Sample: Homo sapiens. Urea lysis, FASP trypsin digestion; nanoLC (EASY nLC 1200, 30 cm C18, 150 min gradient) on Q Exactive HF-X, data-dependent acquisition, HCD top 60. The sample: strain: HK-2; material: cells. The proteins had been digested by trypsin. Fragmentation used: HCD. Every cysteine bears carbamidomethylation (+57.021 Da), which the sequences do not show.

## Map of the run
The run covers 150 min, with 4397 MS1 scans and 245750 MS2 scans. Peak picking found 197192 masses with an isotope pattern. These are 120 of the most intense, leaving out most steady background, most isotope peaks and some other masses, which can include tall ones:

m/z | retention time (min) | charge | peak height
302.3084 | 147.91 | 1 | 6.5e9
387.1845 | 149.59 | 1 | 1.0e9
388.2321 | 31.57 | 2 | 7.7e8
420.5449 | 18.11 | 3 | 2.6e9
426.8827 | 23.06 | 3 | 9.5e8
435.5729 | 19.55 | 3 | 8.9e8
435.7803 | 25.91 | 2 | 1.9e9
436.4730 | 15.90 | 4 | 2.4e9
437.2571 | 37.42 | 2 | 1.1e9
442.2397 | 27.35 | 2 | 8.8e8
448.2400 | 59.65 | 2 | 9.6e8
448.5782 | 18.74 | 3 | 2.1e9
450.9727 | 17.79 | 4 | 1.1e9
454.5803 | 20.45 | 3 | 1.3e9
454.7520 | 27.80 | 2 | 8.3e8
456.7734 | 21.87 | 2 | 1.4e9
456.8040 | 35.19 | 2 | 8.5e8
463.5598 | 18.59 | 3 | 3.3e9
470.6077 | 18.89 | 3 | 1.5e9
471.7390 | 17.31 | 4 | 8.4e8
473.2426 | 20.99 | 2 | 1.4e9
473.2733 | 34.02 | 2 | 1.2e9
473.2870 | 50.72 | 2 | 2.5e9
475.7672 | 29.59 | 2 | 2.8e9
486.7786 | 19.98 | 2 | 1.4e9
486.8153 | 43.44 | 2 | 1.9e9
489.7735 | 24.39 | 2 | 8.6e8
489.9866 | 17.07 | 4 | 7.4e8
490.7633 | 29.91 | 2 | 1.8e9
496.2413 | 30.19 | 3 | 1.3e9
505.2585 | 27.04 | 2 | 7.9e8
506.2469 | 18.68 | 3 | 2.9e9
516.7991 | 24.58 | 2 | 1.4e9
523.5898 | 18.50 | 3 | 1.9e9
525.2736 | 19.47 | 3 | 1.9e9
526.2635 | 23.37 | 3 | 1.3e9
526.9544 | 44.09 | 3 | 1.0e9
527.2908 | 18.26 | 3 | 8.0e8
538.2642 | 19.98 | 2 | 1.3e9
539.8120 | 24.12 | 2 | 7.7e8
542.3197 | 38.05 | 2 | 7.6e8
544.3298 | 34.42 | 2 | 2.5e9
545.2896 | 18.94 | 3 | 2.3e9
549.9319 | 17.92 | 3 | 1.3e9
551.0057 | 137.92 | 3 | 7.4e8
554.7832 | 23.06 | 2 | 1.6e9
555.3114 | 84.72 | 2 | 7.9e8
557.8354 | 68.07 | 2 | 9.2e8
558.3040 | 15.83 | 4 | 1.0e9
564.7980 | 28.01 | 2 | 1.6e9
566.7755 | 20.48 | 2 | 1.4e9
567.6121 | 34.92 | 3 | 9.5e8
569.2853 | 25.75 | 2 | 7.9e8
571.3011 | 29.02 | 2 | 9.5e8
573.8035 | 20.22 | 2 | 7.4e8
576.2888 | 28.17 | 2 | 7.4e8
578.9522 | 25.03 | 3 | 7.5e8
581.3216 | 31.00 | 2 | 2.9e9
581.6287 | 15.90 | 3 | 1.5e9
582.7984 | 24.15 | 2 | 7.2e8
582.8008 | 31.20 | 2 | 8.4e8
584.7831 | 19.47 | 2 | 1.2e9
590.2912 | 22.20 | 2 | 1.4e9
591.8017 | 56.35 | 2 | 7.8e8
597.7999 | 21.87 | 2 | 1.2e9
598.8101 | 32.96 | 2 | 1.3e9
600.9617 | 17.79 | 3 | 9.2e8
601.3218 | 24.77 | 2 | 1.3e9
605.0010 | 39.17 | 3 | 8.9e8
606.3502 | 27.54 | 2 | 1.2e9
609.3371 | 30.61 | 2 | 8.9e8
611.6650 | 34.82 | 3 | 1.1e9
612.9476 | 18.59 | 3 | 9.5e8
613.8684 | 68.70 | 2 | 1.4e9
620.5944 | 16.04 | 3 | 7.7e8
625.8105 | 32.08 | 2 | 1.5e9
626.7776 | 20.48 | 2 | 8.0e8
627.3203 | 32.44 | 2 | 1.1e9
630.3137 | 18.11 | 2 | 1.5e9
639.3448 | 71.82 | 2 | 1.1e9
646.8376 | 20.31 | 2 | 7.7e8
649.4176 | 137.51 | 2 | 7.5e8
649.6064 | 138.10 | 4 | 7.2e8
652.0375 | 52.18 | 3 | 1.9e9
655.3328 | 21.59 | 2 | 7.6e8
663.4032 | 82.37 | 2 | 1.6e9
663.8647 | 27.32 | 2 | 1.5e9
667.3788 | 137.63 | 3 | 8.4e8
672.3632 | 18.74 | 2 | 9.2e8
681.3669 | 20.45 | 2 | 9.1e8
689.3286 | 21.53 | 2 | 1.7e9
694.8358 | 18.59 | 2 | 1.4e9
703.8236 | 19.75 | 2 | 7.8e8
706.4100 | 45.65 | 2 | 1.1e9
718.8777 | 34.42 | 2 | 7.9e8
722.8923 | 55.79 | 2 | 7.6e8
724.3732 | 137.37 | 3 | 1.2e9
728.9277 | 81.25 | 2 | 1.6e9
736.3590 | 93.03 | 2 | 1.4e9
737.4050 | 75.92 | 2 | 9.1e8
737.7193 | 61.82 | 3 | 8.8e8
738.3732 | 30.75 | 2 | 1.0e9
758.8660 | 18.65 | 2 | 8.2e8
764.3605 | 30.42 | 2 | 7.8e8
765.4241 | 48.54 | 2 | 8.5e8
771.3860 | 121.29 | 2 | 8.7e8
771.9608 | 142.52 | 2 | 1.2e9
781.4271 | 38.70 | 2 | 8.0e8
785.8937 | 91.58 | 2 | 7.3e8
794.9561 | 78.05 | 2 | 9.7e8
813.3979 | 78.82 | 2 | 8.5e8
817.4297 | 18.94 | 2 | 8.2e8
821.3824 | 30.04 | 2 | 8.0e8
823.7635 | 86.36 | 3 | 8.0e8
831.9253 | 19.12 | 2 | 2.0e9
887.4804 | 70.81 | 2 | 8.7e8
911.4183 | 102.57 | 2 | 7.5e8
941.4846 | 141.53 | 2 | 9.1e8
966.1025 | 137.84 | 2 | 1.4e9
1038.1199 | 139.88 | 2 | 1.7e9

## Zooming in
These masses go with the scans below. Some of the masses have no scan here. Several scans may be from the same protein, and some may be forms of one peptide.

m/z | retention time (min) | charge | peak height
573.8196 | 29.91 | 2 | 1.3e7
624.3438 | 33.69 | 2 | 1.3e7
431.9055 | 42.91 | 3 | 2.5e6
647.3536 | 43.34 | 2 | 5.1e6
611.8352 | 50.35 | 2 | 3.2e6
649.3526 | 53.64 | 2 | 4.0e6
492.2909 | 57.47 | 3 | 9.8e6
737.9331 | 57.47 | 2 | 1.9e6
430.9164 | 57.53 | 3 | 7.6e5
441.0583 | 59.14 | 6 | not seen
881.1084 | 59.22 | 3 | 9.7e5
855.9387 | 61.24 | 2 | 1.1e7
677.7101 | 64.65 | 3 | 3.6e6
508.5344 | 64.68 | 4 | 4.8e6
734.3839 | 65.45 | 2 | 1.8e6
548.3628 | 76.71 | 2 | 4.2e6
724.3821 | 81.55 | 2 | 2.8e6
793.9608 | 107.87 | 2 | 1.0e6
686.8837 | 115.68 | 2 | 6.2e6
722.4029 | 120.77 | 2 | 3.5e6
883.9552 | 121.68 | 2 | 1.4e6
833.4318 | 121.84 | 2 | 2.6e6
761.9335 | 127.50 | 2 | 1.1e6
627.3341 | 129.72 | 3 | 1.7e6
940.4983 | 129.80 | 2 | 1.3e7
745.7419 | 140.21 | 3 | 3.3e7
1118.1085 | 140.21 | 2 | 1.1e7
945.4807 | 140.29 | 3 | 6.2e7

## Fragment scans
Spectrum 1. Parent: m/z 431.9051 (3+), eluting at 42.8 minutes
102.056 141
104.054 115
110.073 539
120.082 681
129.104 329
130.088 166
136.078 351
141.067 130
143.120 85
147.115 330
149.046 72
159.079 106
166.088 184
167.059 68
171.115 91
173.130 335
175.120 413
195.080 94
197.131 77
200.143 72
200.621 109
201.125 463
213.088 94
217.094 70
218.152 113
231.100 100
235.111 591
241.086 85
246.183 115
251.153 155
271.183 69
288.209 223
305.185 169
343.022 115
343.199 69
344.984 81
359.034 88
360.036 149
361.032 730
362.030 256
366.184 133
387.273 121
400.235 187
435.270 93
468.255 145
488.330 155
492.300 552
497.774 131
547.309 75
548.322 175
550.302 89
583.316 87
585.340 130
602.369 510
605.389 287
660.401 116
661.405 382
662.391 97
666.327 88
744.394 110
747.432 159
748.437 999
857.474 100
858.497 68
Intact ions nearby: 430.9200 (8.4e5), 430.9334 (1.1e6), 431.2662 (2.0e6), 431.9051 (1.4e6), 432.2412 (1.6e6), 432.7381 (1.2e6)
Call: ADLHLYLYSAK (prob. 99%)
Identified fragments: 110.073 immonium H, 129.104 y1-H2O, 130.088 y1-NH3, 136.078 immonium Y, 147.115 y1, 159.079 a2, 201.125 y2-NH3, 218.152 y2, 305.185 y3, 468.255 y4, 497.774 y8²⁺, 550.302 b5, 744.394 y6, 857.474 y7

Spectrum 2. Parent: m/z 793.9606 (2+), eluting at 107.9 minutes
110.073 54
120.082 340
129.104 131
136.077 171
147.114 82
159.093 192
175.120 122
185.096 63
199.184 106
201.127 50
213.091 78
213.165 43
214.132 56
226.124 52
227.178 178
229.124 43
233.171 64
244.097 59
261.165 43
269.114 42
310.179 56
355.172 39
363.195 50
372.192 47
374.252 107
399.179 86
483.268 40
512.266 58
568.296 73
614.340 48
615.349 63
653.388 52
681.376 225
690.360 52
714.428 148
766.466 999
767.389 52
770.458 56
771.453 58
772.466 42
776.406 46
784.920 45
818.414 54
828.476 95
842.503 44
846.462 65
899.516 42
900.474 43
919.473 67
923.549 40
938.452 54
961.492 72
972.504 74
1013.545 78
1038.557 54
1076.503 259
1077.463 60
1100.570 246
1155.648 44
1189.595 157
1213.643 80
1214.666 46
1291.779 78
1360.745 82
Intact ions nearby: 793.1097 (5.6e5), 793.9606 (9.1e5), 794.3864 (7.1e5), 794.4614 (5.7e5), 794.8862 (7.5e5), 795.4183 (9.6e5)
Call: LLFLSNANPSLLER (prob. 90%)
Identified fragments: 120.082 immonium F, 175.120 y1, 199.184 a2, 227.178 b2, 374.252 b3, 714.428 y6, 828.476 y7, 899.516 y8, 1013.545 y9, 1100.570 y10, 1213.643 y11, 1360.745 y12

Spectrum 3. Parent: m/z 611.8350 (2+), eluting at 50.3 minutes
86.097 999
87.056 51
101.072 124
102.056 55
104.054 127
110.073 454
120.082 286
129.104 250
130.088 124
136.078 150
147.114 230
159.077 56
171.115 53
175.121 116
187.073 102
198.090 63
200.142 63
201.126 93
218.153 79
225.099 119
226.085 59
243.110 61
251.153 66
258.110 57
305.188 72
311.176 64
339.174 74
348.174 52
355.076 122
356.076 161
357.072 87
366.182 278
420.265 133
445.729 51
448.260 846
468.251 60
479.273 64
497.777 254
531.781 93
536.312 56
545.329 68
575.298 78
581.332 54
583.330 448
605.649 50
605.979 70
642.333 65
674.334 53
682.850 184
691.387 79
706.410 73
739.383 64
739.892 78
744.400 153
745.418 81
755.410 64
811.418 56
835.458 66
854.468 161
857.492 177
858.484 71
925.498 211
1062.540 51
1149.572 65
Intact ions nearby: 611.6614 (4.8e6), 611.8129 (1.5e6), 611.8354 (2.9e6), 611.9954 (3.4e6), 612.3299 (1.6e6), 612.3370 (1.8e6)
Compared with scan 1, this peptide measures about 71.04 Da lighter. The peaks in common include scan 1's y1, y2, y3, y4, y6, y7 and y8²⁺.
Call: DLHLYLYSAK (prob. 99%)
Identified fragments: 86.097 immonium L/I, 110.073 immonium H, 129.104 y1-H2O, 130.088 y1-NH3, 136.078 immonium Y, 147.114 y1, 200.142 y2-H2O, 201.126 a2, 218.153 y2, 305.188 y3, 348.174 b3-H2O, 366.182 b3, 468.251 y4, 497.777 y8²⁺, 581.332 y5, 642.333 b5, 744.400 y6, 755.410 b6, 857.492 y7

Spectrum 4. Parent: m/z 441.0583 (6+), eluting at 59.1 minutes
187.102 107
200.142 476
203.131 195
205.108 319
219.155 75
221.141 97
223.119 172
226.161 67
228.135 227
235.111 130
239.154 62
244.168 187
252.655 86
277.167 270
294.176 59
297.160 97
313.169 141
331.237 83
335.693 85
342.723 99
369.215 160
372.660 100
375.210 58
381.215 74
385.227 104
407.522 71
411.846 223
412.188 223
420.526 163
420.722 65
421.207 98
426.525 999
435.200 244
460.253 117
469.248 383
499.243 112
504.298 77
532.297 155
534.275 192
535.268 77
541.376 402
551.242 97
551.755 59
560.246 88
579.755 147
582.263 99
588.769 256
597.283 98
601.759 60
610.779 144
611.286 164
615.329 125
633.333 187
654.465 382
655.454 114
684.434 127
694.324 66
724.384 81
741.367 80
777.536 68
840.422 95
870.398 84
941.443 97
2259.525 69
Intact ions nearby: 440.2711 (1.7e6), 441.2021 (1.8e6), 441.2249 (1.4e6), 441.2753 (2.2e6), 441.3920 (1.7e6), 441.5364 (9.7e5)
Call: VREFTMAEIEHFVDPSEKDHPK (prob. 90%)
Identified fragments: 226.161 y2-H2O, 239.154 b2-NH3, 244.168 y2, 313.169 y8³⁺, 385.227 b3, 420.722 y7²⁺, 469.248 y8²⁺, 504.298 a4, 532.297 b4, 615.329 b5-H2O, 633.333 b5, 840.422 y7

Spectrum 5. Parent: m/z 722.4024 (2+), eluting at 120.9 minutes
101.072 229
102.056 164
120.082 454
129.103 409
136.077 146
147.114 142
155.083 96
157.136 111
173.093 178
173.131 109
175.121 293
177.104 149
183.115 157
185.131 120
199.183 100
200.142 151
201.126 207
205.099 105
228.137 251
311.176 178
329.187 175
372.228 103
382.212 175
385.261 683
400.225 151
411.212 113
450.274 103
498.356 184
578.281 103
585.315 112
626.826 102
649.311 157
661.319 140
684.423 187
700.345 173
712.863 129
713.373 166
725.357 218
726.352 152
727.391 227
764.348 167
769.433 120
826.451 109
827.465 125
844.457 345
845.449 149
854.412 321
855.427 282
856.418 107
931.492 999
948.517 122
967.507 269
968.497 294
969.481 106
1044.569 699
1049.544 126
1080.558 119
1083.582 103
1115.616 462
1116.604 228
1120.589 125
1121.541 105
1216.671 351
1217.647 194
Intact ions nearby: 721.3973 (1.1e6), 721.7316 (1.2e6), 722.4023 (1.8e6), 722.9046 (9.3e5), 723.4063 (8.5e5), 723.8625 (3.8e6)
Call: AGVTALSCWLPLR (prob. 99%)
Identified fragments: 101.072 a2, 155.083 internal-TA-H2O, 157.136 internal-AL-CO, 173.093 internal-TA, 173.131 internal-VT-CO, 175.121 y1, 183.115 internal-VT-H2O, 185.131 internal-AL, 200.142 a3, 201.126 internal-VT, 228.137 b3, 311.176 b4-H2O, 329.187 b4, 372.228 a5, 382.212 b5-H2O, 385.261 y3, 400.225 b5, 684.423 y5, 844.457 y6, 931.492 y7, 1044.569 y8, 1115.616 y9, 1216.671 y10

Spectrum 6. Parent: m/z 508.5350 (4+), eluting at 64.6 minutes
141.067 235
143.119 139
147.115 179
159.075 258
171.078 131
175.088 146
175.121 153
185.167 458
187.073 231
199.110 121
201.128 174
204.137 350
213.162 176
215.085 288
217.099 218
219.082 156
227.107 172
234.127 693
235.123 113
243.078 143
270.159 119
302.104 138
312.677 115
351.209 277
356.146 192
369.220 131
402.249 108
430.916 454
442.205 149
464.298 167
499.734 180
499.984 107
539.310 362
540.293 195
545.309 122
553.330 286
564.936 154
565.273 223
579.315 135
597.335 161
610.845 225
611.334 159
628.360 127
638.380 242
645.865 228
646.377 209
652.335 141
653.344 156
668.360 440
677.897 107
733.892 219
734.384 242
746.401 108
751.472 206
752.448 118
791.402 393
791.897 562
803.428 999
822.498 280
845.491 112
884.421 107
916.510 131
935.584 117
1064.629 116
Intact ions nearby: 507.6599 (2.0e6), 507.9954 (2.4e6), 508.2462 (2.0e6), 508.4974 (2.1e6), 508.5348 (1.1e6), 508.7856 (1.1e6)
Call: EDKSPIAPEELALVHNLR (prob. 99%)
Identified fragments: 175.121 y1, 270.159 y4²⁺, 356.146 b3-NH3, 402.249 y3, 430.916 y11³⁺, 442.205 b4-H2O, 539.310 y4, 597.335 y10²⁺, 638.380 y5, 645.865 y11²⁺, 652.335 b6-H2O, 751.472 y6, 822.498 y7, 935.584 y8, 1064.629 y9

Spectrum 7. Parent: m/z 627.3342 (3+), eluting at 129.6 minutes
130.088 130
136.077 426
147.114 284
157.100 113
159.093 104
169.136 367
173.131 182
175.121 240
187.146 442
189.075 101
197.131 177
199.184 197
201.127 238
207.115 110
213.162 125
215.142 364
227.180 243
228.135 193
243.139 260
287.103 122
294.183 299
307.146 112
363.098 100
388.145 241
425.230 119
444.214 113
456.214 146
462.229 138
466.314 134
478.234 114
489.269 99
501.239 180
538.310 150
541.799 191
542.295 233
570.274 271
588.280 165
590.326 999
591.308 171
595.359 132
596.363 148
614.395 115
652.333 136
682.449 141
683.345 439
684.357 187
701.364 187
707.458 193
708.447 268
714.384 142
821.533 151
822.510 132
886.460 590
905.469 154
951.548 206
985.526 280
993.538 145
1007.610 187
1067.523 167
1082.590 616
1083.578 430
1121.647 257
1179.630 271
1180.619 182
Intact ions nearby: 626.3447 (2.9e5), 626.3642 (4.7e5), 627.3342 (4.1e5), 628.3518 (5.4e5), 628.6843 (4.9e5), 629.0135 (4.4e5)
Call: ITGNDLSPPVSFNLMFK (prob. 99%)
Identified fragments: 130.088 y1-NH3, 147.114 y1, 187.146 a2, 197.131 b2-H2O, 215.142 b2, 287.103 internal-GND, 294.183 y2, 425.230 y3, 501.239 b5, 538.310 y4, 541.799 y9²⁺, 590.326 y10²⁺, 683.345 b7-H2O, 701.364 b7, 886.460 y7, 985.526 y8, 1082.590 y9, 1179.630 y10

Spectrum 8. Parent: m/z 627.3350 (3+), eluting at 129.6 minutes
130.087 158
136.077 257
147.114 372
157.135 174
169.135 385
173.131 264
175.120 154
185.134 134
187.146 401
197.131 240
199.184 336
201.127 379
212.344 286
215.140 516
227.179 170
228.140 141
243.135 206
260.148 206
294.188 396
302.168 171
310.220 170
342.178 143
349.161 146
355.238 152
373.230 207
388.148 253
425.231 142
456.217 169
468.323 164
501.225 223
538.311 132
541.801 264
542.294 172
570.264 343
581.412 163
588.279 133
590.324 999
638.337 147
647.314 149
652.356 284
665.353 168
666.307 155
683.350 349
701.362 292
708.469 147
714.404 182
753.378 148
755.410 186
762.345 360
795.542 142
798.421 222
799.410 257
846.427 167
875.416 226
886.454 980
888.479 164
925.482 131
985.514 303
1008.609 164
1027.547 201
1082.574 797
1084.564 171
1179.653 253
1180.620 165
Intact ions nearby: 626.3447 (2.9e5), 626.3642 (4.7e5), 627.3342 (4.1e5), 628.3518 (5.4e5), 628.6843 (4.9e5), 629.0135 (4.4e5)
Same precursor as scan 7 and at about the same time. The peaks in common include scan 7's y3, y4, y7, y8, y9, y9²⁺, y10 and y10²⁺.
Call: ITGNDLSPPVSFNLMFK (prob. 99%)
Identified fragments: 130.087 y1-NH3, 147.114 y1, 187.146 a2, 197.131 b2-H2O, 215.140 b2, 294.188 y2, 388.148 internal-TGND, 425.231 y3, 501.225 b5, 538.311 y4, 541.801 y9²⁺, 590.324 y10²⁺, 652.356 y5, 683.350 b7-H2O, 701.362 b7, 799.410 y6, 875.416 y16-NH3²⁺, 886.454 y7, 985.514 y8, 1082.574 y9, 1179.653 y10

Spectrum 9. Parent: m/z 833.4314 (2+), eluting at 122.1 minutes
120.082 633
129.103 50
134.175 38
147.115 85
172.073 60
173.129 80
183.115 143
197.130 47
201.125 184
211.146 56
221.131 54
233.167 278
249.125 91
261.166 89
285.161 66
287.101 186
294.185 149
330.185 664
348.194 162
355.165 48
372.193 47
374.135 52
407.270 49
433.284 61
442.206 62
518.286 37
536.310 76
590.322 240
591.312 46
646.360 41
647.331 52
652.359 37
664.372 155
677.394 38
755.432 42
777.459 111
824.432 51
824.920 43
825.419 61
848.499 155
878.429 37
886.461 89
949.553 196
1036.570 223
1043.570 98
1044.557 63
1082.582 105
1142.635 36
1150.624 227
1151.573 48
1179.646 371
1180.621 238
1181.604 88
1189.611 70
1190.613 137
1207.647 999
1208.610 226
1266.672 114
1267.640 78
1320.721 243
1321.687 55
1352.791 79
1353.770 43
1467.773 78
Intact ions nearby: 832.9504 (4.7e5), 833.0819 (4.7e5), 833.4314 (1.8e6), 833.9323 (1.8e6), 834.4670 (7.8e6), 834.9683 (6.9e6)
Relative to scan 7, the neutral mass is about 214.13 Da lighter. Recurring here: scan 7's y1, y2, y7, y9, y10 and y10²⁺. Moved by the same mass: scan 7's b5 to 287.101 (b3 here).
Call: GNDLSPPVSFNLMFK (prob. 98%)
Identified fragments: 120.082 immonium F, 129.103 y1-H2O, 147.115 y1, 172.073 b2, 287.101 b3, 294.185 y2, 590.322 y10²⁺, 652.359 y5, 824.432 precursor-H2O²⁺, 824.920 precursor-NH3²⁺, 825.419 precursor-NH3²⁺ M+1, 886.461 y7, 1082.582 y9, 1179.646 y10, 1266.672 y11

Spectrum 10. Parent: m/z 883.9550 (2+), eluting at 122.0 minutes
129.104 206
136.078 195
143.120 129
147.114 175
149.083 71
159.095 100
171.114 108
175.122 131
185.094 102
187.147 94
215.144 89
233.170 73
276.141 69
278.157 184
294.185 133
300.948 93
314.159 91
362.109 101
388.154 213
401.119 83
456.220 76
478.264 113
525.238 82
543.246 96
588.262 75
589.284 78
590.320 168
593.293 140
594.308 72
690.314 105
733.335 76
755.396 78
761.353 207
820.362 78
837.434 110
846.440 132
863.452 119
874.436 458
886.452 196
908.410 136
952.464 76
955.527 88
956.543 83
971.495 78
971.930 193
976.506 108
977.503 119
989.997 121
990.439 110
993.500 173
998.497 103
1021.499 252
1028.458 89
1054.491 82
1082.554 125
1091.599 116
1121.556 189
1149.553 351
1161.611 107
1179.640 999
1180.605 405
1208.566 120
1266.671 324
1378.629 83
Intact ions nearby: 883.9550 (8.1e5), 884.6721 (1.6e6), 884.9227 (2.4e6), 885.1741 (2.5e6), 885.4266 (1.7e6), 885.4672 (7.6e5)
Relative to scan 9, this peptide measures about 101.05 Da heavier. Recurring here: scan 9's y1, y2, y7, y10, y10²⁺ and y11. Moved by the same mass: scan 9's b3 to 388.154 (b4 here).
Call: TGNDLSPPVSFNLMFK (prob. 90%)
Identified fragments: 129.104 y1-H2O, 147.114 y1, 294.185 y2, 388.154 b4, 588.262 b6, 590.320 y10²⁺, 886.452 y7, 1082.554 y9, 1161.611 y10-H2O, 1179.640 y10, 1266.671 y11

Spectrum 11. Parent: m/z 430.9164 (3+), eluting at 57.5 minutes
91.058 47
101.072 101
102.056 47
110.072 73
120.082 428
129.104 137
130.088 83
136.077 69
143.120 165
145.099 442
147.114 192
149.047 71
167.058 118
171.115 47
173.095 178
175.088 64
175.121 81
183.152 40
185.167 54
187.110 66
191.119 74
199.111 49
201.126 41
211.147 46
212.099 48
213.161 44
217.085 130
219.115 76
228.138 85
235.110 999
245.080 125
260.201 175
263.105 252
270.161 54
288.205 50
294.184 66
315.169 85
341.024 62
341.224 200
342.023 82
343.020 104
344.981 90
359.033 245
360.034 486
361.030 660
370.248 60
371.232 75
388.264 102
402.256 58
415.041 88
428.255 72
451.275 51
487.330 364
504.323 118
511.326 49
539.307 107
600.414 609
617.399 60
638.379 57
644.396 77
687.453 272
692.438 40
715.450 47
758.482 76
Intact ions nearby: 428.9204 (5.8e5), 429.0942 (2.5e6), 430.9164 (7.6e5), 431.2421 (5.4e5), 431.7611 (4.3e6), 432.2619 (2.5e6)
Call: none found

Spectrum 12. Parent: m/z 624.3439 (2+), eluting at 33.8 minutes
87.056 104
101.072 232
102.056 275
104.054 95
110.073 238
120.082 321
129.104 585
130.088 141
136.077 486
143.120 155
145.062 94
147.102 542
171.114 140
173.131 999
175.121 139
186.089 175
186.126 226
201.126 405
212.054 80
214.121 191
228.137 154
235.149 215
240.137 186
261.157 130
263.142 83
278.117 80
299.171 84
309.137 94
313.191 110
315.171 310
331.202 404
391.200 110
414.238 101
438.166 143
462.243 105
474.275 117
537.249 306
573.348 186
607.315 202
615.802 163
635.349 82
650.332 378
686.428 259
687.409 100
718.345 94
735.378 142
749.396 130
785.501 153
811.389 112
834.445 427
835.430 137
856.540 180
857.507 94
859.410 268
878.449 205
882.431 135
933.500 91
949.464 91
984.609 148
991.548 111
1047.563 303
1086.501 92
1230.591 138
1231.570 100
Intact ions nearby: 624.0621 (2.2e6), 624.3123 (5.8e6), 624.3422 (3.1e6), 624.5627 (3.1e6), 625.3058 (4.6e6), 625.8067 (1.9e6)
Call: TVNVVQFEPSK (prob. 99%)
Identified fragments: 87.056 immonium N, 101.072 immonium Q, 102.056 immonium E, 120.082 immonium F, 129.104 y1-H2O, 130.088 y1-NH3, 173.131 a2, 201.126 b2, 313.191 y3-H2O, 315.171 b3, 331.202 y3, 414.238 b4, 474.275 internal-VVQF, 607.315 y5, 718.345 y6-NH3, 735.378 y6, 834.445 y7, 1047.563 y9

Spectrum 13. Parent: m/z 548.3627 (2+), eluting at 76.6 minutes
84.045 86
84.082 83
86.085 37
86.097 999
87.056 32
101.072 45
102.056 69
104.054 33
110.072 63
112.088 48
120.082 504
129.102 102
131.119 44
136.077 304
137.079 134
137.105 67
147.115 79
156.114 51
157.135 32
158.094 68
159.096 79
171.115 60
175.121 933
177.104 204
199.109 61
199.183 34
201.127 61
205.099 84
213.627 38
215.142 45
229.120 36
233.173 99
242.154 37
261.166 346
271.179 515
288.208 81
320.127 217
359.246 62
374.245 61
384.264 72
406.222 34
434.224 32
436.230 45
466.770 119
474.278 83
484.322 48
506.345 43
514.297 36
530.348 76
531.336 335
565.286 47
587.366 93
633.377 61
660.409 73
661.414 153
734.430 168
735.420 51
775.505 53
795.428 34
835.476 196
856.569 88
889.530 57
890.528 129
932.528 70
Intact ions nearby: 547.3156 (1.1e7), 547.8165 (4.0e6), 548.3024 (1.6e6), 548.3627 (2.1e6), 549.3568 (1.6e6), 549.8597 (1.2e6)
Call: no peptide assigned

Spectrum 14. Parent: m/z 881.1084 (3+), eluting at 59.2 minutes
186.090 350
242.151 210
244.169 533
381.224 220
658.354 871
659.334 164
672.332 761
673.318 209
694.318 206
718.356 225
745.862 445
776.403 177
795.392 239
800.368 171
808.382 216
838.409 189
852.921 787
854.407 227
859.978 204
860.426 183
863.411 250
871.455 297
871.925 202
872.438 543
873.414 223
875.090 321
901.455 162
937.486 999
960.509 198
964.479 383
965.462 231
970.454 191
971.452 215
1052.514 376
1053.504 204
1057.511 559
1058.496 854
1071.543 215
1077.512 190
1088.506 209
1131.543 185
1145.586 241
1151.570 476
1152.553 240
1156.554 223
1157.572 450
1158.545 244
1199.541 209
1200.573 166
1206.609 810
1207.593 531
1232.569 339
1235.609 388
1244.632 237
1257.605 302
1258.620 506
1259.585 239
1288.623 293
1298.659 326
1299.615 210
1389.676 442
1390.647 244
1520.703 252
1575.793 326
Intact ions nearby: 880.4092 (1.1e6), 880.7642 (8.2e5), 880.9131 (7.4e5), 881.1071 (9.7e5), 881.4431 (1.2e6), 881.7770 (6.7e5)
Call: VREFTMAEIEHFVDPSEKDHPK (prob. 90%)
Identified fragments: 244.169 y2, 381.224 y3, 672.332 b11²⁺, 694.318 internal-PSEKDH, 718.356 y12²⁺, 745.862 b12²⁺, 795.392 b13²⁺, 852.921 b14²⁺, 875.090 precursor-H2O³⁺, 901.455 b15²⁺, 937.486 y8, 964.479 b8, 1052.514 y9, 1151.570 y10, 1199.541 b20²⁺, 1206.609 b10, 1298.659 y11

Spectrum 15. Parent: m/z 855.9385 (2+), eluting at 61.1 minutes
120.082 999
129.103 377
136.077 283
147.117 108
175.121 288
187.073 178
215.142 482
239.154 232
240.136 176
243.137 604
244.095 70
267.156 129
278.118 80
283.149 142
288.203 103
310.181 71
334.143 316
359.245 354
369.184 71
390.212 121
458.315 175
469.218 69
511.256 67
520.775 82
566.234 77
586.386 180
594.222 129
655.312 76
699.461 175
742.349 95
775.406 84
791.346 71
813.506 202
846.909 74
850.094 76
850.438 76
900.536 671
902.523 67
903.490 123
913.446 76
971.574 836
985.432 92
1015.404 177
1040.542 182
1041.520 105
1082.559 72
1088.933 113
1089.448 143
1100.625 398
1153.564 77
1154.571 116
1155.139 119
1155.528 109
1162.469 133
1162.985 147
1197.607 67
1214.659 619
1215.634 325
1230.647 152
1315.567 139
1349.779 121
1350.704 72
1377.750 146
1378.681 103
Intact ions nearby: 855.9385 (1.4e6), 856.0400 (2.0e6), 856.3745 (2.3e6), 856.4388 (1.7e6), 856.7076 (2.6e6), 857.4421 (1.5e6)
Call: GEFYNEASNLQVAIR (prob. 99%)
Identified fragments: 120.082 immonium F, 136.077 immonium Y, 175.121 y1, 187.073 b2, 244.095 internal-NE, 278.118 internal-YN, 288.203 y2, 334.143 b3, 359.245 y3, 458.315 y4, 594.222 b5-NH3, 699.461 y6, 813.506 y7, 900.536 y8, 971.574 y9, 1100.625 y10, 1214.659 y11
Likely co-fragmented peptide: LEFFGFEDHETGGDEGGSGSSNYK, charge 3, m/z 856.04; its peaks: 243.137 b2, 310.181 y2, 511.256 y4, 655.312 y6, 742.349 y7, 985.432 y10

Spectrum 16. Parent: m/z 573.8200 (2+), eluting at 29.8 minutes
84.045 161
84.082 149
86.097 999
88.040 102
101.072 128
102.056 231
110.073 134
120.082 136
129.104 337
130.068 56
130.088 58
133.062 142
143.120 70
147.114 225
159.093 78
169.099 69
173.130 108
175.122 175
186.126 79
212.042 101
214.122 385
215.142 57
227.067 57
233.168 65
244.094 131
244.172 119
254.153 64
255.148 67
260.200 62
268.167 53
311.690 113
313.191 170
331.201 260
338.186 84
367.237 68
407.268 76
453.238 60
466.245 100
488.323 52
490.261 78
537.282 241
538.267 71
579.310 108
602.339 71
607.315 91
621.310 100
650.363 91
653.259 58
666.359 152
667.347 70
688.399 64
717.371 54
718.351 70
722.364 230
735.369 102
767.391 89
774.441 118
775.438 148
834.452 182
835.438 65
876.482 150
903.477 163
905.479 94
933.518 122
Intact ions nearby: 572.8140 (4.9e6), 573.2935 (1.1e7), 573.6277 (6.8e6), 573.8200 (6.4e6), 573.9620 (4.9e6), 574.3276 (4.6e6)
Relative to scan 12, this peptide measures about 101.05 Da lighter. The peaks in common include that scan's y3, y5, y6 and y7. Moved by the same mass: scan 12's b3 to 214.122 (b2 here), b4 to 313.191 (b3 here).
Call: VNVVQFEPSK (prob. 99%)
Identified fragments: 84.045 immonium E-H2O, 84.082 immonium K-NH3, 101.072 immonium Q, 102.056 immonium E, 120.082 immonium F, 129.104 y1-H2O, 130.088 y1-NH3, 147.114 y1, 186.126 a2, 214.122 b2, 313.191 b3, 331.201 y3, 607.315 y5, 717.371 y6-H2O, 718.351 y6-NH3, 735.369 y6, 834.452 y7, 933.518 y8

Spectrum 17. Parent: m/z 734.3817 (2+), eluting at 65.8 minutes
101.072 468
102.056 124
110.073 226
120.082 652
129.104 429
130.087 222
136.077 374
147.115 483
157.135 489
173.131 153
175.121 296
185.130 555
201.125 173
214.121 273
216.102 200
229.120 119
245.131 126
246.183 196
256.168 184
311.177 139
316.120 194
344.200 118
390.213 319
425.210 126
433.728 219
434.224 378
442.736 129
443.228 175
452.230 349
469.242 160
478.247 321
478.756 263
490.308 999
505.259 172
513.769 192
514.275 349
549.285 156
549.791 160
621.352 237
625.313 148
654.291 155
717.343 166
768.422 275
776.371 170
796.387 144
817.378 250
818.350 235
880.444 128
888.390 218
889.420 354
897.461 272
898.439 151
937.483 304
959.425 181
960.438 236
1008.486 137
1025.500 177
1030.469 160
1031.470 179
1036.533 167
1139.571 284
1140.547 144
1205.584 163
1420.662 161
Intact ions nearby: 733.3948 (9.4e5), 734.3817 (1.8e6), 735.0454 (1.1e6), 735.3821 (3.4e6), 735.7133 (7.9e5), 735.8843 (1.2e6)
Call: LSQNQEFMPFVK (prob. 99%)
Identified fragments: 101.072 immonium Q, 102.056 immonium E, 120.082 immonium F, 129.104 y1-H2O, 130.087 y1-NH3, 147.115 y1, 173.131 a2, 201.125 b2, 246.183 y2, 311.177 b3-H2O, 344.200 internal-PFV, 443.228 b4, 490.308 y4, 621.352 y5, 625.313 y10-H2O²⁺, 768.422 y6, 880.444 y7-NH3, 897.461 y7, 960.438 b8-H2O, 1008.486 y8-NH3, 1139.571 y9

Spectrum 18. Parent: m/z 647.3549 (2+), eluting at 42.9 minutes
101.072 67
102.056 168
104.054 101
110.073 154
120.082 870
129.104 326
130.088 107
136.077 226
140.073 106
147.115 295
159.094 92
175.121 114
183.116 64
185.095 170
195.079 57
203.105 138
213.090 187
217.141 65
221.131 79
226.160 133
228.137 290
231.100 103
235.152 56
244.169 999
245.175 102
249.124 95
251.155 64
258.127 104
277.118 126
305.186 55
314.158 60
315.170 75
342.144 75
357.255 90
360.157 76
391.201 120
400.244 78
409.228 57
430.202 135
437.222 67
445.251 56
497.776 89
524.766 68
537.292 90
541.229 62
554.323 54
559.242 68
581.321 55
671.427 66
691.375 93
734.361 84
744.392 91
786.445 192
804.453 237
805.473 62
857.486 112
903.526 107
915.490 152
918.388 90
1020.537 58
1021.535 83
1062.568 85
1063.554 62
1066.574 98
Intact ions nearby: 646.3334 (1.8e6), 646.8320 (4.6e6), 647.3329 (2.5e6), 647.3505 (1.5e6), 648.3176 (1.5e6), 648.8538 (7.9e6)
Same neutral mass as scan 1, in a different charge state and at about the same time. Shared peaks include scan 1's y1, y3, y6, y7 and y8²⁺.
Call: ADLHLYLYSAK (prob. 95%)
Identified fragments: 110.073 immonium H, 129.104 y1-H2O, 130.088 y1-NH3, 136.077 immonium Y, 147.115 y1, 305.186 y3, 437.222 b4, 497.776 y8²⁺, 554.323 y9²⁺, 581.321 y5, 744.392 y6, 857.486 y7

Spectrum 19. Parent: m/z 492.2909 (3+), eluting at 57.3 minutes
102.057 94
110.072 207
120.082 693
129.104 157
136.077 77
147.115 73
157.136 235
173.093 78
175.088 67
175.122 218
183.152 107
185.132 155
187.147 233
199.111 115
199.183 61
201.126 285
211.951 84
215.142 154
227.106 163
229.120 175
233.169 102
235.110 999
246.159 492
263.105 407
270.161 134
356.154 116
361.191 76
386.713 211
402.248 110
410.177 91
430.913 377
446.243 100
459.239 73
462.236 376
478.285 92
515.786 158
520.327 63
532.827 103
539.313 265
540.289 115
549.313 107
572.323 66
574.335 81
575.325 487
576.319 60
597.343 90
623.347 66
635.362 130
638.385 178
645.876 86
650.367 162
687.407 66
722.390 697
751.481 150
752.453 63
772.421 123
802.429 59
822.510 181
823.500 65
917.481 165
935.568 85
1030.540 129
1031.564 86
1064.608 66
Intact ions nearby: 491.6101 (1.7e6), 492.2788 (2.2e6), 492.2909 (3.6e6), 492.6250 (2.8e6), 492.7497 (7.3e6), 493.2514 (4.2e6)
Relative to scan 6, this peptide measures about 556.26 Da lighter. Recurring here: scan 6's y3, y4, y4²⁺, y5, y6, y7, y10²⁺ and y11²⁺.
Call: IAPEELALVHNLR (prob. 99%)
Identified fragments: 102.057 immonium E, 110.072 immonium H, 157.136 a2, 175.122 y1, 185.132 b2, 270.161 y4²⁺, 402.248 y3, 532.827 y9²⁺, 539.313 y4, 597.343 y10²⁺, 635.362 b6-H2O, 638.385 y5, 645.876 y11²⁺, 751.481 y6, 822.510 y7

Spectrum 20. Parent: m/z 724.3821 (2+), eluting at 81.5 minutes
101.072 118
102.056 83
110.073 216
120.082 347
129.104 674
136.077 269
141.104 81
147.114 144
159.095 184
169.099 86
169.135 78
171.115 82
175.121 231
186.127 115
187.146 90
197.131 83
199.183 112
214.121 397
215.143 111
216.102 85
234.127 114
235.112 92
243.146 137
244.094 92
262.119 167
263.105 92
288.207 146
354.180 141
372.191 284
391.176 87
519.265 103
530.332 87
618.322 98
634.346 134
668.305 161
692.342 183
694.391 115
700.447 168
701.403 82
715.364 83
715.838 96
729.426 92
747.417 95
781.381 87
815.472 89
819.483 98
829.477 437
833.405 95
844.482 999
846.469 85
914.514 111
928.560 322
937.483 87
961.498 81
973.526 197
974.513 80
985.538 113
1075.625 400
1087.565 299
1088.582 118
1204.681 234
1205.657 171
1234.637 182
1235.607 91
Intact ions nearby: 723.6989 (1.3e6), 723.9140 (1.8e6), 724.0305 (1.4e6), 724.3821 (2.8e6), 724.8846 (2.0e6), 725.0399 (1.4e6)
Call: VNFNEPLSMLQR (prob. 99%)
Identified fragments: 101.072 immonium Q, 102.056 immonium E, 120.082 immonium F, 175.121 y1, 186.127 a2, 214.121 b2, 634.346 y5, 715.364 precursor-H2O²⁺, 747.417 y6, 844.482 y7, 973.526 y8, 1087.565 y9, 1234.637 y10

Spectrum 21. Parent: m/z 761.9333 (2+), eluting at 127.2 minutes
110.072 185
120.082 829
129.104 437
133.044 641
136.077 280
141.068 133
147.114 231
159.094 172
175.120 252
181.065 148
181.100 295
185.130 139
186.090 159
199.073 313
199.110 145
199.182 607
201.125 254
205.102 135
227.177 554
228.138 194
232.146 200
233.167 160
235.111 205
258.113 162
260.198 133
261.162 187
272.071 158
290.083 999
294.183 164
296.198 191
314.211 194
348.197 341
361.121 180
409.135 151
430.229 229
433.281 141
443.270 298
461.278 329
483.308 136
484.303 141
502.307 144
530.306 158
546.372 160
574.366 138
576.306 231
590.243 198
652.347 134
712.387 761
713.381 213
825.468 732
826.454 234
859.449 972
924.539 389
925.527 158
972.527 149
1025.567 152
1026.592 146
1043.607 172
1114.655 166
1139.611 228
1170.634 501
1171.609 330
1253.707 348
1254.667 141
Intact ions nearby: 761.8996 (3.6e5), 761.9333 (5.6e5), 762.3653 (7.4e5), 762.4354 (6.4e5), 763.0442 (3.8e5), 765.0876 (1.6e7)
Call: GVINNTVLGYFIGR (prob. 85%)
Identified fragments: 120.082 immonium F, 129.104 a2, 136.077 immonium Y, 175.120 y1, 232.146 y2, 296.198 internal-TVL-H2O, 314.211 internal-TVL, 712.387 y6, 825.468 y7, 924.539 y8, 1025.567 y9, 1139.611 y10

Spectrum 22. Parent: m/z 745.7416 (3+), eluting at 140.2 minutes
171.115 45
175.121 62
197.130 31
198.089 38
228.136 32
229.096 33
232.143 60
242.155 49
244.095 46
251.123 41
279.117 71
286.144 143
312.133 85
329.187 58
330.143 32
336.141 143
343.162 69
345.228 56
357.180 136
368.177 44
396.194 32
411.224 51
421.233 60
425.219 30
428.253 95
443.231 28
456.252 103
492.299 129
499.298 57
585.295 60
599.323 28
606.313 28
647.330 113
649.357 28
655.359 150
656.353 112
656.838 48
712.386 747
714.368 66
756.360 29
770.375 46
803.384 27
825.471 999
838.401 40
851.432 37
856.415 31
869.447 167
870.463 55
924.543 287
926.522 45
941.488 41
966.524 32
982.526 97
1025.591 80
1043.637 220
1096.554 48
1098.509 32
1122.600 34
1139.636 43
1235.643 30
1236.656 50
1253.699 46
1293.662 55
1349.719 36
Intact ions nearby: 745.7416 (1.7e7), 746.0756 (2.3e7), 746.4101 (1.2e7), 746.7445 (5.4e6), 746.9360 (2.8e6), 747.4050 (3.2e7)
Compared with scan 21, this peptide measures about 712.35 Da heavier. Recurring here: scan 21's y1, y2, y6, y7, y8 and y10.
Call: LGDAVEQGVINNTVLGYFIGR (prob. 99%)
Identified fragments: 171.115 b2, 175.121 y1, 228.136 internal-IN, 229.096 internal-NN, 232.143 y2, 244.095 internal-GDA, 286.144 b3, 312.133 internal-NNT-H2O, 329.187 a4, 330.143 internal-NNT, 343.162 internal-GDAV, 345.228 y3, 357.180 b4, 428.253 a5, 443.231 internal-INNT, 456.252 b5, 492.299 y4, 585.295 b6, 655.359 y5, 712.386 y6, 770.375 b8, 825.471 y7, 851.432 b9-H2O, 869.447 b9, 924.543 y8, 966.524 y18-H2O²⁺, 982.526 b10, 1025.591 y9, 1122.600 y10-NH3, 1139.636 y10, 1236.656 y11-NH3, 1293.662 b13-H2O

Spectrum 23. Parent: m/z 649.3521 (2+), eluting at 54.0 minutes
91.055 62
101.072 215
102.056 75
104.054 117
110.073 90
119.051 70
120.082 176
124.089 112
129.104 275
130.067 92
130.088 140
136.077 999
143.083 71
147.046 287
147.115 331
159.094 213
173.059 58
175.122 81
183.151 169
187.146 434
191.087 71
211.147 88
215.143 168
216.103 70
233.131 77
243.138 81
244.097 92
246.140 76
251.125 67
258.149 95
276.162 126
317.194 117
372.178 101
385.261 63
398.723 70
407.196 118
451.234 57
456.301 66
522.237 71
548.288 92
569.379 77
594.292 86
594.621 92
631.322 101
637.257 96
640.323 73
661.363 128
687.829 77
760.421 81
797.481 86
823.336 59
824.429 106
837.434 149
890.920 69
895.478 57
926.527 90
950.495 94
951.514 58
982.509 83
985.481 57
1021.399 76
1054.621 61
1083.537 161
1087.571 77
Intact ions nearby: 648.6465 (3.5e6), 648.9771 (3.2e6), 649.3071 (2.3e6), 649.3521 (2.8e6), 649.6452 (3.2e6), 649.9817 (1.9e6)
Call: DGAGAEEVLAPLR (prob. 90%)
Identified fragments: 102.056 immonium E, 173.059 b2, 175.122 y1, 216.103 a3, 244.097 b3, 385.261 y3, 456.301 y4, 569.379 y5, 1054.621 y10

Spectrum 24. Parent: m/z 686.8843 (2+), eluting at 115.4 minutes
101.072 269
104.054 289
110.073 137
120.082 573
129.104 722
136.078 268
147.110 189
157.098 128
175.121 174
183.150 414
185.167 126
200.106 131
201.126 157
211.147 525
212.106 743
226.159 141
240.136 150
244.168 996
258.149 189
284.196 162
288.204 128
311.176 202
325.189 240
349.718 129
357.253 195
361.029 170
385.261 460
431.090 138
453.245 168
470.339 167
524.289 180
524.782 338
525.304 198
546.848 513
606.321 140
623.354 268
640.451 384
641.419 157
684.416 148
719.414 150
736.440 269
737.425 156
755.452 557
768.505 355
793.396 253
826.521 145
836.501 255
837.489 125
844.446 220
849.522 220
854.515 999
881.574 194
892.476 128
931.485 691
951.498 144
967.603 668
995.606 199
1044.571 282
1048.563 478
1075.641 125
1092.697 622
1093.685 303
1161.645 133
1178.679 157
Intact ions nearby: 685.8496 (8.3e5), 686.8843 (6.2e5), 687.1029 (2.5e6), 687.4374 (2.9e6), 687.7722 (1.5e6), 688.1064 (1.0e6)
Compared with scan 5, this peptide measures about 71.04 Da lighter. Shared peaks include scan 5's y1, y3, y5, y6, y7 and y8. Moved by the same mass: that scan's b3 to 157.098 (b2 here), b4 to 258.149 (b3 here).
Call: GVTALSCWLPLR (prob. 99%)
Identified fragments: 129.104 a2, 157.098 b2, 175.121 y1, 240.136 b3-H2O, 258.149 b3, 288.204 y2, 311.176 b4-H2O, 385.261 y3, 684.416 y5, 844.446 y6, 931.485 y7, 1044.571 y8

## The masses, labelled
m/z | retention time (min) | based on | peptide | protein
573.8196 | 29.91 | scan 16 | VNVVQFEPSK | GARS1
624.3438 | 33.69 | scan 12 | TVNVVQFEPSK | GARS1
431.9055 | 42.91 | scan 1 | ADLHLYLYSAK | GARS1
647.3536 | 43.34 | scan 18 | ADLHLYLYSAK | GARS1
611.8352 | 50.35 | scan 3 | DLHLYLYSAK | GARS1
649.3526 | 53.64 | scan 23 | DGAGAEEVLAPLR | GARS1
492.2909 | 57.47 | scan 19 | IAPEELALVHNLR | DAP3
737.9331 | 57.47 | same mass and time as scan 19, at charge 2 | IAPEELALVHNLR | DAP3
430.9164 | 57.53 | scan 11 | unlabelled | -
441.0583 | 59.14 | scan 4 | VREFTMAEIEHFVDPSEKDHPK | GARS1
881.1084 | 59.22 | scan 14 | VREFTMAEIEHFVDPSEKDHPK | GARS1
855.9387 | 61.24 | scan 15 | GEFYNEASNLQVAIR | NDUFV1
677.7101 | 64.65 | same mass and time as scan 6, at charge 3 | EDKSPIAPEELALVHNLR | DAP3
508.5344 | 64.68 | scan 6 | EDKSPIAPEELALVHNLR | DAP3
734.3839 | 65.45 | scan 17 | LSQNQEFMPFVK | GARS1
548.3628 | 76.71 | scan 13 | unlabelled | -
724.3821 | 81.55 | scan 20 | VNFNEPLSMLQR | OSBP (or a close relative)
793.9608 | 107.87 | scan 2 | LLFLSNANPSLLER | DAP3
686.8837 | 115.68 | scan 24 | GVTALSCWLPLR | LYPLA1
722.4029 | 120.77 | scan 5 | AGVTALSCWLPLR | LYPLA1
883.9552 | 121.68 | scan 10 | TGNDLSPPVSFNLMFK | GARS1
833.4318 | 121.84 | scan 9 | GNDLSPPVSFNLMFK | GARS1
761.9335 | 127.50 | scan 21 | GVINNTVLGYFIGR | GARS1
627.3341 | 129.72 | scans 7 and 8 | ITGNDLSPPVSFNLMFK | GARS1
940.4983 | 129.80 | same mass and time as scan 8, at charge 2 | ITGNDLSPPVSFNLMFK | GARS1
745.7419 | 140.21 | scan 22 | LGDAVEQGVINNTVLGYFIGR | GARS1
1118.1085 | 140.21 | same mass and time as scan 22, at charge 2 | LGDAVEQGVINNTVLGYFIGR | GARS1
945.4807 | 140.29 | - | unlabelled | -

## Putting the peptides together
- Scans 1, 3, 4, 7, 8, 9, 10, 12, 14, 16, 17, 18, 21, 22 and 23: 12 peptides of Glycine--tRNA ligase (GARS1, P41250). These scans cover residues 56-68, 267-283, 343-364, 369-379, 392-412, 491-501 and 621-632 of its 739 residues.
- Scans 2, 6 and 19: 3 peptides of Small ribosomal subunit protein mS29 (DAP3, P51398). These scans cover residues 277-294 and 380-393 of its 398 residues.
- Scans 5 and 24: 2 peptides of Acyl-protein thioesterase 1 (LYPLA1, O75608). These scans cover residues 137-149 of its 230 residues.